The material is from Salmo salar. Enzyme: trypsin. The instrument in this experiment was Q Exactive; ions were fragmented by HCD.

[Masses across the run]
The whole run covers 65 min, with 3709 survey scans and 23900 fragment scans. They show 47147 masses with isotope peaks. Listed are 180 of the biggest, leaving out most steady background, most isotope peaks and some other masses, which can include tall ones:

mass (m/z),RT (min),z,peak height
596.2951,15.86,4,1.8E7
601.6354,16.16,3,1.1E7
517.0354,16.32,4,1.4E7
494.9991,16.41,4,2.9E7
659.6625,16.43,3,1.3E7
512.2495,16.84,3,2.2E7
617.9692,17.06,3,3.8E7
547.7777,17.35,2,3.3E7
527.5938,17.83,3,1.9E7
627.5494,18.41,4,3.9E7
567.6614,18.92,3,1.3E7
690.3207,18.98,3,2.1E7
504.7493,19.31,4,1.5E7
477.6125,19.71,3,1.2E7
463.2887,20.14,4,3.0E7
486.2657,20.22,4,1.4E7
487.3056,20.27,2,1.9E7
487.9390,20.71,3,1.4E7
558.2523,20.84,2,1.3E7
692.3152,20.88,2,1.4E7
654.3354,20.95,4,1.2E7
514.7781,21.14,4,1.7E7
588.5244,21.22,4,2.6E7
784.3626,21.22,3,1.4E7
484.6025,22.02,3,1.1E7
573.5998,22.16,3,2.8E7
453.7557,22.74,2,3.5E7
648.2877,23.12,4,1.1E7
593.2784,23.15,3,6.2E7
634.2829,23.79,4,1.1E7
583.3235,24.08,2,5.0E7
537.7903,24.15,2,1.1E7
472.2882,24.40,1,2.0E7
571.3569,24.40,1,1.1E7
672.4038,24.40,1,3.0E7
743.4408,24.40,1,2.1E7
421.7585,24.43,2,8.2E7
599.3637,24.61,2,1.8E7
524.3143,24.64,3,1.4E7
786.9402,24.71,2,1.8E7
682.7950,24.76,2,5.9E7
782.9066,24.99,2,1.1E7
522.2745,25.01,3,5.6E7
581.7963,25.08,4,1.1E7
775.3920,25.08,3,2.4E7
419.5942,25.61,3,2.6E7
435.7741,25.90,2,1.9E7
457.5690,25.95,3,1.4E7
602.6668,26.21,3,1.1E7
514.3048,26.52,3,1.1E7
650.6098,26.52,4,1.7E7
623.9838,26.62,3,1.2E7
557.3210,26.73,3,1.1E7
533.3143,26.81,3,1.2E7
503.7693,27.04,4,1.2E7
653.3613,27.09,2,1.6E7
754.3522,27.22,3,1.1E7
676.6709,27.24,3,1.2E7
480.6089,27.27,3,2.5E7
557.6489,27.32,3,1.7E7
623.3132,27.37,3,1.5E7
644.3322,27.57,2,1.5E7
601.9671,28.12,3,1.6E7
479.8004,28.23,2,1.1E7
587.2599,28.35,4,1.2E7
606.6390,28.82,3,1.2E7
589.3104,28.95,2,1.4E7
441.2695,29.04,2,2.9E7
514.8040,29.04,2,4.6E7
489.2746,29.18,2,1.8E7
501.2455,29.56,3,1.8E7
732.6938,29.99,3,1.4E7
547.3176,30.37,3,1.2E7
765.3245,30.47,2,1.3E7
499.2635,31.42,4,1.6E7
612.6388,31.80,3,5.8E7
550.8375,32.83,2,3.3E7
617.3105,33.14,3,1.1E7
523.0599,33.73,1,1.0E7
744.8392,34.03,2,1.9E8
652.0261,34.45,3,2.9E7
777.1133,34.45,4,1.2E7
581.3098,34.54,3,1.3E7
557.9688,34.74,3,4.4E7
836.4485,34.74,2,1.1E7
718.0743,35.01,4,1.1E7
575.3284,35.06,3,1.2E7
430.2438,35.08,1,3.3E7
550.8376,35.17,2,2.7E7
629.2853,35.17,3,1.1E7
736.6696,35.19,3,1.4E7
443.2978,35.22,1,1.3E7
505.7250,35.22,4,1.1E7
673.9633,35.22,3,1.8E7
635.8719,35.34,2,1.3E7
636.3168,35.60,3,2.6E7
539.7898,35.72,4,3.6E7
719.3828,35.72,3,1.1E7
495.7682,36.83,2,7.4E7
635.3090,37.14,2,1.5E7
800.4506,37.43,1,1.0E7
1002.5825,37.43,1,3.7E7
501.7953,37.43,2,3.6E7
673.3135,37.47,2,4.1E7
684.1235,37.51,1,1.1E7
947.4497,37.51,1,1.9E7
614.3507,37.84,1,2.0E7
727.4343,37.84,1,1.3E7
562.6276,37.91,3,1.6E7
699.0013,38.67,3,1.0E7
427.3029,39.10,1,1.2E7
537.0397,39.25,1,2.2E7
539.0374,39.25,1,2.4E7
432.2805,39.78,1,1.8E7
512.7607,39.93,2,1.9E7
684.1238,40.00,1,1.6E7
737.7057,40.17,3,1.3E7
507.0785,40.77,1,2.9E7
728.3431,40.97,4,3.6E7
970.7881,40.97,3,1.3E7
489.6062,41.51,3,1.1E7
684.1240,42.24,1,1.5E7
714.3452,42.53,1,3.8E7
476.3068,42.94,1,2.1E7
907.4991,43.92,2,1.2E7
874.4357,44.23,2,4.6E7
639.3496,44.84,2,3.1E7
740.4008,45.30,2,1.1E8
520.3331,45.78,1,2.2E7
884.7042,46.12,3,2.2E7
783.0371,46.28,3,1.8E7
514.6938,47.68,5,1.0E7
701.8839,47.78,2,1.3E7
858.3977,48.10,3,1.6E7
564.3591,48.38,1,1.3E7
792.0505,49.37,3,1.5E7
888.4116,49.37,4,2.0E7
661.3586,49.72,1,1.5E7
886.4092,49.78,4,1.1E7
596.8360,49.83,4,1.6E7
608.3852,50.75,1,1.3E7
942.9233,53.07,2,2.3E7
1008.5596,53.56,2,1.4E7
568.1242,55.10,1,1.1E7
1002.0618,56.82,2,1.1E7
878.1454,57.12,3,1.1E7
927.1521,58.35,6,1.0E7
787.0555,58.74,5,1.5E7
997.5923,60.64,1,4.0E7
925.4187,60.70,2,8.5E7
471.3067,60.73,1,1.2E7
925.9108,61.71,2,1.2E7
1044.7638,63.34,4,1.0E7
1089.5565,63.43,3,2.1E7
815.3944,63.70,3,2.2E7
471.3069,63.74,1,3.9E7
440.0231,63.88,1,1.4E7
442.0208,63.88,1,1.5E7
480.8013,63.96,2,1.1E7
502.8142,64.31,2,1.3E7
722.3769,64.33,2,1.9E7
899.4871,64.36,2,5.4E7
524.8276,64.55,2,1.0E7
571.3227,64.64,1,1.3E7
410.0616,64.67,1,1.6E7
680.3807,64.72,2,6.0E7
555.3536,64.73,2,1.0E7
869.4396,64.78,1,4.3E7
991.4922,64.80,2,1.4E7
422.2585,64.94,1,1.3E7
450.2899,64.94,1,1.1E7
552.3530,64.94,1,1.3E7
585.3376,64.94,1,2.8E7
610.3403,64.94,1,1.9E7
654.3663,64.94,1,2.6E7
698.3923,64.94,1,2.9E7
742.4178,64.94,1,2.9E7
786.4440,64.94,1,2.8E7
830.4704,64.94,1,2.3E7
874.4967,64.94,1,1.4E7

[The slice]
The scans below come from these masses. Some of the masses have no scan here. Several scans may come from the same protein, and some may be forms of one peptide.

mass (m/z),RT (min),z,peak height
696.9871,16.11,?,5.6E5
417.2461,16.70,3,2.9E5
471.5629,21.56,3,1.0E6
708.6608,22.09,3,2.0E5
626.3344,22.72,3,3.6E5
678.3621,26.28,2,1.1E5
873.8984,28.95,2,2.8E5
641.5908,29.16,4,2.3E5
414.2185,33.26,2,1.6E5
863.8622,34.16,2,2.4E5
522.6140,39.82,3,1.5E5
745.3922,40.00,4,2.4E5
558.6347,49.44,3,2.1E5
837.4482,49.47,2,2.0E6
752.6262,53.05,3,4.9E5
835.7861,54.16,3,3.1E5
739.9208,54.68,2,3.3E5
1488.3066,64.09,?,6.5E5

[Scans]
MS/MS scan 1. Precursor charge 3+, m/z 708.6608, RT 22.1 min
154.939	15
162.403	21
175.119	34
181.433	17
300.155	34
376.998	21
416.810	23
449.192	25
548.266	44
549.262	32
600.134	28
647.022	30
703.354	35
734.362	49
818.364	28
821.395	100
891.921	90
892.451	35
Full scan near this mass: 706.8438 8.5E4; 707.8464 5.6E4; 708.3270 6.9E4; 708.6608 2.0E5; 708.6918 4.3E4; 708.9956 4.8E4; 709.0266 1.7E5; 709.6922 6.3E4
Interpretation: ADLVSSHSSTTDTSSVVNC[Carbamidomethyl]R picked at isotope +1, probable
Protein: Synaptotagmin-like protein 4 (LOC106604763, A0A1S3RSG7)
Assigned peaks:
y1	175.119
y3	449.192
y4	548.266
y6	734.362
y7	821.395
b3	300.155

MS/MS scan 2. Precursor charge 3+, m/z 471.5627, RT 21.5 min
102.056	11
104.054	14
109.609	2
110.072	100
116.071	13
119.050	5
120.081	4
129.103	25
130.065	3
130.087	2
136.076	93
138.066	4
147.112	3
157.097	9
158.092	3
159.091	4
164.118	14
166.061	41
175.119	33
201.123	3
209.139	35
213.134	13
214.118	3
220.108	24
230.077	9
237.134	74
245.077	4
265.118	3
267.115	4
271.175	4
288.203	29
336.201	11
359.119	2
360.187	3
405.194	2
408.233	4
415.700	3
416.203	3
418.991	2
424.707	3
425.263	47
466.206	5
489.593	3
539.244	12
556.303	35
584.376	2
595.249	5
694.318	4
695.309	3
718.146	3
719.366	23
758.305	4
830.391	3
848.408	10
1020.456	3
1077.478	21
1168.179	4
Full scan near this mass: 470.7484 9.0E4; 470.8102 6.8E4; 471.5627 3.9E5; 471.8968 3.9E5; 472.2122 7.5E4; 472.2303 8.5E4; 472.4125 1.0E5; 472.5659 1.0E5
Interpretation: VHVGGDEYMHLR, secure
Protein: Cystatin-B (CYTB, B5X912)
Assigned peaks:
y1	175.119
y2	288.203
y3	425.263
y3(2+)	213.134
y4	556.303
y5	719.366
y5(2+)	360.187
y6	848.408
y6(2+)	424.707
y8	1020.456
y9	1077.478
y9(2+)	539.244
b2	237.134
b3	336.201
b7	694.318
y1-NH3	158.092
y2-NH3	271.175
y3-NH3	408.233
y6-H2O	830.391
y6-H2O(2+)	415.700
a2	209.139
int(VG-CO)	129.103
int(VG)	157.097
int(VGG)	214.118
int(GGD)	230.077
int(DE)	245.077
int(GGDE)	359.119
imm. E	102.056
imm. M	104.054
imm. H	110.072
imm. Y	136.076

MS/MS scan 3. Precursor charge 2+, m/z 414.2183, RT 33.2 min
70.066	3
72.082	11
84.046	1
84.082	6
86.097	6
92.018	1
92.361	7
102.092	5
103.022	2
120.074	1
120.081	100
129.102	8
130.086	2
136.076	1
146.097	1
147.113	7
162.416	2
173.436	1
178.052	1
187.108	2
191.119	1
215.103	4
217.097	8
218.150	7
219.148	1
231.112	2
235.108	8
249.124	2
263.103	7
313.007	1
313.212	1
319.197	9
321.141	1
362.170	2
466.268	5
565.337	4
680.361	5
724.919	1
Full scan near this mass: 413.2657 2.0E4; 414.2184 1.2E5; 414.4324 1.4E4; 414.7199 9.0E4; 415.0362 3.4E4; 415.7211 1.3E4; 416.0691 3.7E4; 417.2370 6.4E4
Interpretation: FDVFTAK, secure
Protein: Cystatin-B (CYTB, B5X912)
Assigned peaks:
y1	147.113
y2	218.150
y3	319.197
y4	466.268
y5	565.337
y6	680.361
b2	263.103
b3	362.170
y1-H2O	129.102
y1-NH3	130.086
a2	235.108
int(DV-CO)	187.108
int(DV)	215.103
int(FT-H2O)	231.112
int(FT)	249.124
imm. V	72.082
imm. K-NH3	84.082
imm. F	120.081

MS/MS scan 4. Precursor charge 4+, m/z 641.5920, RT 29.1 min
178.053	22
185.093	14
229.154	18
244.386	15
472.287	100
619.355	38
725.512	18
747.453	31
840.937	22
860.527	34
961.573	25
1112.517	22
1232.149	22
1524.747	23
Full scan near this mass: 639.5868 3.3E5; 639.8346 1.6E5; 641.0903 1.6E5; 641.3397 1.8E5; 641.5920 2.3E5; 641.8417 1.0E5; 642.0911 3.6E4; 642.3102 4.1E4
Interpretation: TSIKHNTVDPTYNETLKFPISR picked at isotope +2, probable
Protein: Synaptotagmin-like protein 4 (LOC106604763, A0A1S3RSG7)
Assigned peaks:
y4	472.287
y5	619.355
y6	747.453
y7	860.527
y8	961.573
y14(2+)	840.937

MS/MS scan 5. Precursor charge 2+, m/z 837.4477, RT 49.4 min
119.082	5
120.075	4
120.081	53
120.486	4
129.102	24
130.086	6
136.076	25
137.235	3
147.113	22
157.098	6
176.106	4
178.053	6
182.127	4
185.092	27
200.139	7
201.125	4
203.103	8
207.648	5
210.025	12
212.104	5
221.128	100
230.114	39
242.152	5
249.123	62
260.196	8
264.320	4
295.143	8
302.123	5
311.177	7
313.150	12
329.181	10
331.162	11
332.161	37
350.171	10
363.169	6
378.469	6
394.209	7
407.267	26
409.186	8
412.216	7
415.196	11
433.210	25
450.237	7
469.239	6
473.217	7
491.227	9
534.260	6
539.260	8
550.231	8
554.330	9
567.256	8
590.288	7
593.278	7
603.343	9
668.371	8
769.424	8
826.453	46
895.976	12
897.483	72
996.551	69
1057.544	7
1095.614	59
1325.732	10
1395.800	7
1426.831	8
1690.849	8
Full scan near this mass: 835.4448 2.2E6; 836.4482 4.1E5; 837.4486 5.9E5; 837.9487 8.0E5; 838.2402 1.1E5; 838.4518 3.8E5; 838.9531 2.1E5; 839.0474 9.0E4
Interpretation: TFTTQVVAGTNFFIK, secure
Protein: Cystatin-B (CYTB, B5X912)
Assigned peaks:
y1	147.113
y2	260.196
y3	407.267
y4	554.330
y5	668.371
y6	769.424
y7	826.453
y8	897.483
y9	996.551
y10	1095.614
b2	249.123
b3	350.171
y1-H2O	129.102
y1-NH3	130.086
y11-H2O(2+)	603.343
b3-H2O	332.161
b4-H2O	433.210
a2	221.128
int(TT-H2O)	185.092
int(TT)	203.103
int(TQ-H2O)	212.104
int(TQ)	230.114
int(FF)	295.143
int(TTQ-H2O)	313.150
int(TQV)	329.181
int(TTQ)	331.162
int(TNF)	363.169
int(NFF)	409.186
imm. F	120.081

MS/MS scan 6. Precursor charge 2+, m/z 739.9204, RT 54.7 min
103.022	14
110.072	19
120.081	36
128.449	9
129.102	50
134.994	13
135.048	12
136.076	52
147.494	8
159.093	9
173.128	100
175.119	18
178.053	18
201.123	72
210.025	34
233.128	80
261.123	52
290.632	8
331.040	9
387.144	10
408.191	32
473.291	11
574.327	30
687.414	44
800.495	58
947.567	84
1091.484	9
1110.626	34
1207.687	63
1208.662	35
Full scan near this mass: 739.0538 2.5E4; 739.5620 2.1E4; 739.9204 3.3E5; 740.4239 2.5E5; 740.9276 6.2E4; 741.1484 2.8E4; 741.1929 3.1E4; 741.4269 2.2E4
Interpretation: SLAPYFLLTQAVR, secure
Protein: 26S proteasome non-ATPase regulatory subunit 3 (psd3, B5DGU9)
Assigned peaks:
y1	175.119
y4	473.291
y5	574.327
y6	687.414
y7	800.495
y8	947.567
y9	1110.626
y10	1207.687
b2	201.123
a2	173.128
int(PY-CO)	233.128
int(PY)	261.123
int(PYF)	408.191
imm. F	120.081
imm. Y	136.076

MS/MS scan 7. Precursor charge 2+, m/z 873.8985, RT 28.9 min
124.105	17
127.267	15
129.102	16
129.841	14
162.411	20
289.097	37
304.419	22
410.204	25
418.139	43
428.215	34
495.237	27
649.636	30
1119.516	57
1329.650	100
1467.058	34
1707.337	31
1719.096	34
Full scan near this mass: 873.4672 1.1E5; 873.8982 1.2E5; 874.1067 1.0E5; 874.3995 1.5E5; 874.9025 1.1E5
Interpretation: C[Carbamidomethyl]QEPLGPLSAGSSQC[Carbamidomethyl]R, uncertain
Protein: Synaptotagmin-like protein 4 (LOC106604763, A0A1S3RSG7), if the peptide is right
Assigned peaks:
y11	1119.516
y13	1329.650
b2	289.097
b3	418.139

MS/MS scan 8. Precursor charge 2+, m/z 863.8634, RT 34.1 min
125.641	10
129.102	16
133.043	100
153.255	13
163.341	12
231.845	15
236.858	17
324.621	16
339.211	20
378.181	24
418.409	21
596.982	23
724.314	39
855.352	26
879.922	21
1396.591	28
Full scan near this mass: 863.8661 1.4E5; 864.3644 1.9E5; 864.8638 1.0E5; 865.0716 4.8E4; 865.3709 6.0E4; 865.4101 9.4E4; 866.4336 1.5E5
Interpretation: AVC[Carbamidomethyl]PNGSWMC[Carbamidomethyl]SVC[Carbamidomethyl]AK, probable
Protein: Synaptotagmin-like protein 4 (LOC106604763, A0A1S3RSG7)
Assigned peaks:
y3	378.181
y6	724.314
y7	855.352
y12	1396.591
y1-H2O	129.102
imm. C(cam)	133.043

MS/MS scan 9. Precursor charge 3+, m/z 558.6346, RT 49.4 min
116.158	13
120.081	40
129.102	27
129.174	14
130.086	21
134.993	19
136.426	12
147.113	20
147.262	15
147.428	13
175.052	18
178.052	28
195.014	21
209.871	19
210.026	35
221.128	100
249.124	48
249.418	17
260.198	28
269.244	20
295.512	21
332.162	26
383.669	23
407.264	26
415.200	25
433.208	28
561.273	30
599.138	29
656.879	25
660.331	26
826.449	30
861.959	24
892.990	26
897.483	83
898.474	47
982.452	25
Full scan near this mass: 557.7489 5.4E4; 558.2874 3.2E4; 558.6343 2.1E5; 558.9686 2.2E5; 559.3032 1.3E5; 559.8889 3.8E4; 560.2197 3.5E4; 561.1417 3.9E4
Same neutral mass as scan 5, at another charge and at about the same time. Recurring here: scan 5's b2, y1, y2, y3, y7 and y8.
Interpretation: TFTTQVVAGTNFFIK, probable
Protein: Cystatin-B (CYTB, B5X912)
Assigned peaks:
y1	147.113
y2	260.198
y3	407.264
y7	826.449
y8	897.483
b2	249.124
y1-H2O	129.102
y1-NH3	130.086
b3-H2O	332.162
b4-H2O	433.208
b5-H2O	561.273
b6-H2O	660.331
a2	221.128
imm. F	120.081

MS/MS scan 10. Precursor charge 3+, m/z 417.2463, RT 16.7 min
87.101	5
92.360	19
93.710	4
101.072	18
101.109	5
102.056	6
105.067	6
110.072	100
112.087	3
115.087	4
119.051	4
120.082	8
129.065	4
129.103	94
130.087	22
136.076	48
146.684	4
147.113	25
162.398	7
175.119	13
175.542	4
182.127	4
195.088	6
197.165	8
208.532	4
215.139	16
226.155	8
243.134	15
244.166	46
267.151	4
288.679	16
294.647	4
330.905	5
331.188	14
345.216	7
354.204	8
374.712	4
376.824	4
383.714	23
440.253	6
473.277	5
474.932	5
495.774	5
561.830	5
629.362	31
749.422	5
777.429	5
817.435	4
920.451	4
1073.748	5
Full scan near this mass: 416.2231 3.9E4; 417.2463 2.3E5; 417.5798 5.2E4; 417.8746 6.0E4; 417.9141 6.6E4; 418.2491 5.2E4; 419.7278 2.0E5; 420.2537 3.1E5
Interpretation: KLELHGVQTPK, secure
Protein: Cystatin-B (CYTB, B5X912)
Assigned peaks:
y1	147.113
y2	244.166
y3	345.216
y4	473.277
y6	629.362
y7(2+)	383.714
y8(2+)	440.253
y1-H2O	129.103
y1-NH3	130.087
y2-H2O	226.155
y7-H2O(2+)	374.712
y9-H2O(2+)	495.774
b3-NH3	354.204
b6-NH3(2+)	331.188
a1	101.109
int(HG)	195.088
int(LE-CO)	215.139
int(LE)	243.134
imm. Q	101.072
imm. E	102.056
imm. H	110.072

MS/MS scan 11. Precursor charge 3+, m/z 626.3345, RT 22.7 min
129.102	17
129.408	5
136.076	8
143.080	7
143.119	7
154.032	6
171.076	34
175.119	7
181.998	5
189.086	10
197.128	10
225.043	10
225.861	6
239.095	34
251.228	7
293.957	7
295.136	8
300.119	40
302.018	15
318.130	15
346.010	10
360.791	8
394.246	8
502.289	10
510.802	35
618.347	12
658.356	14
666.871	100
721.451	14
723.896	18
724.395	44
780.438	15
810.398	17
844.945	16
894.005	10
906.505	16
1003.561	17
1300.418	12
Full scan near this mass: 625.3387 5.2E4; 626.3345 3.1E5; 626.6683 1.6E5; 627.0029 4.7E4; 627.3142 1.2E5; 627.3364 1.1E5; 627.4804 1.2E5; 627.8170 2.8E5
Interpretation: STELNPSQPTTPVPRPR, secure
Protein: Synaptotagmin-like protein 4 (LOC106604763, A0A1S3RSG7)
Assigned peaks:
y1	175.119
y6	721.451
y9(2+)	510.802
y11(2+)	618.347
y12(2+)	666.871
y13(2+)	723.896
y14(2+)	780.438
b2	189.086
b3	318.130
y9-NH3	1003.561
y9-NH3(2+)	502.289
y12-NH3(2+)	658.356
b2-H2O	171.076
b3-H2O	300.119
int(PV)	197.128

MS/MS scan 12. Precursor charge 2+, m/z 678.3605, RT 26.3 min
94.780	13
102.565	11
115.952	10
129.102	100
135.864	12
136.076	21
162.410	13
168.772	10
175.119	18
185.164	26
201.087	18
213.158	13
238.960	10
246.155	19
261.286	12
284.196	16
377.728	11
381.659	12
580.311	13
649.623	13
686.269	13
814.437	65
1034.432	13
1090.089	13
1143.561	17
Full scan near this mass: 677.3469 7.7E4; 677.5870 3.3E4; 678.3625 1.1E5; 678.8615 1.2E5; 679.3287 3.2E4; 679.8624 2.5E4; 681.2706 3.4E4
Interpretation: LVAEEPVSGVEAR, probable
Protein: NADH dehydrogenase [ubiquinone] iron-sulfur protein 6, mitochondrial (LOC106570329, A0A1S3M4L8)
Assigned peaks:
y1	175.119
y2	246.155
y8	814.437
y11	1143.561
b2	213.158
b3	284.196
a2	185.164

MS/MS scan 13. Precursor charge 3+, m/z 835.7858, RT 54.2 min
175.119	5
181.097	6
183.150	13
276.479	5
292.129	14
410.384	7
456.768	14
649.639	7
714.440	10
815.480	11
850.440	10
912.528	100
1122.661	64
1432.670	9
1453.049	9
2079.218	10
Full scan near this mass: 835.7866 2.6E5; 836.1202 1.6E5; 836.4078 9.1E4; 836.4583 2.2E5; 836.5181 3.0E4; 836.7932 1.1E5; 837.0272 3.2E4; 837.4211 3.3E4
Interpretation: LAQQYFLVYQEPIPTAQLVQR, probable
Protein: Proteasome subunit alpha type (PSA2, B5X5N7)
Assigned peaks:
y1	175.119
y6	714.440
y7	815.480
y8	912.528
y8(2+)	456.768
y10	1122.661
int(QY)	292.129

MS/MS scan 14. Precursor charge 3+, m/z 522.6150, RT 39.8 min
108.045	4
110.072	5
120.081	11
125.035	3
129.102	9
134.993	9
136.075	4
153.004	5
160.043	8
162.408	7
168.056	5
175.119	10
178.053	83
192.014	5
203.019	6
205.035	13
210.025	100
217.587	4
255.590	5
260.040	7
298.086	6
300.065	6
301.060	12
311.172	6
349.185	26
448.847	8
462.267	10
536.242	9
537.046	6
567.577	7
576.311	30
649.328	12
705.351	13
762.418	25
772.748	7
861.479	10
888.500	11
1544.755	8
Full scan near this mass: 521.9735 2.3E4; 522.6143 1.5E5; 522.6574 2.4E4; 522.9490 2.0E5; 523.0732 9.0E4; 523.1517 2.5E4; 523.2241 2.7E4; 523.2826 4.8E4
Interpretation: TDYRLIVENLSSR, secure
Protein: Serine/arginine-rich splicing factor 4 (LOC106589034, A0A1S3Q2G7)
Assigned peaks:
y1	175.119
y3	349.185
y4	462.267
y5	576.311
y6	705.351
b4	536.242
b5	649.328
b6	762.418
b7	861.479
imm. Y	136.075

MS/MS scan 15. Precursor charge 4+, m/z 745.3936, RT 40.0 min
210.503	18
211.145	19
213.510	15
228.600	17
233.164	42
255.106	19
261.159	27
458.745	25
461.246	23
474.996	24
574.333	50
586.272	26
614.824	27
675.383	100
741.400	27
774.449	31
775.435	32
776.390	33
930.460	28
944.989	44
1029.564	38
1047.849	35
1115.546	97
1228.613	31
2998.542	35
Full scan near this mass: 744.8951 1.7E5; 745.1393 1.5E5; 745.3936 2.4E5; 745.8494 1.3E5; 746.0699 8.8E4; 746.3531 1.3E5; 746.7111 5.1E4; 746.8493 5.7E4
Interpretation: LSTATLKVGKEEVEVDSTGEEVTLWQK picked at isotope +2, uncertain
Protein: Synaptotagmin-like protein 4 (LOC106604763, A0A1S3RSG7), if the peptide is right
Assigned peaks:
y3	461.246
y4	574.333
y5	675.383
y6	774.449

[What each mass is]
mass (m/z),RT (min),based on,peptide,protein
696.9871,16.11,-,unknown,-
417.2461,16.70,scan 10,KLELHGVQTPK,CYTB
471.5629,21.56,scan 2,VHVGGDEYMHLR,CYTB
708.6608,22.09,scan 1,ADLVSSHSSTTDTSSVVNC[Carbamidomethyl]R picked at isotope +1,Synaptotagmin-like protein 4 (A0A1S3RSG7)
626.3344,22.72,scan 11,STELNPSQPTTPVPRPR,Synaptotagmin-like protein 4 (A0A1S3RSG7)
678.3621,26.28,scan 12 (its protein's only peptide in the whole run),LVAEEPVSGVEAR,"NADH dehydrogenase [ubiquinone] iron-sulfur protein 6, mitochondrial (A0A1S3M4L8) (rests on one peptide)"
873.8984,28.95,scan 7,C[Carbamidomethyl]QEPLGPLSAGSSQC[Carbamidomethyl]R (uncertain),"Synaptotagmin-like protein 4 (A0A1S3RSG7), if the peptide is right"
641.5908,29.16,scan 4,TSIKHNTVDPTYNETLKFPISR picked at isotope +2,Synaptotagmin-like protein 4 (A0A1S3RSG7)
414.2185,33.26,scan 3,FDVFTAK,CYTB
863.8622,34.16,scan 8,AVC[Carbamidomethyl]PNGSWMC[Carbamidomethyl]SVC[Carbamidomethyl]AK,Synaptotagmin-like protein 4 (A0A1S3RSG7)
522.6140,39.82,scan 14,TDYRLIVENLSSR,Serine/arginine-rich splicing factor 4 (A0A1S3Q2G7)
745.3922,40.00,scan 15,LSTATLKVGKEEVEVDSTGEEVTLWQK picked at isotope +2 (uncertain),"Synaptotagmin-like protein 4 (A0A1S3RSG7), if the peptide is right"
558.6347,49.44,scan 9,TFTTQVVAGTNFFIK,CYTB
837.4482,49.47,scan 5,TFTTQVVAGTNFFIK,CYTB
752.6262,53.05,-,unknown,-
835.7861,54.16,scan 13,LAQQYFLVYQEPIPTAQLVQR,PSA2
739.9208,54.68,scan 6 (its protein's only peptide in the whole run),SLAPYFLLTQAVR,psd3 (rests on one peptide)
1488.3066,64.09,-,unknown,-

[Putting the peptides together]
- Scans 1, 4, 8 and 11: 4 peptides of Synaptotagmin-like protein 4 (LOC106604763, A0A1S3RSG7). These scans cover residues 96-110, 162-178, 261-280 and 449-470 of its 708 residues. Scans 7 and 15 may belong here too.
- Scans 2, 3, 5, 9 and 10: 4 peptides of Cystatin-B (CYTB, B5X912). These scans cover residues 36-69 and 80-90 of its 99 residues.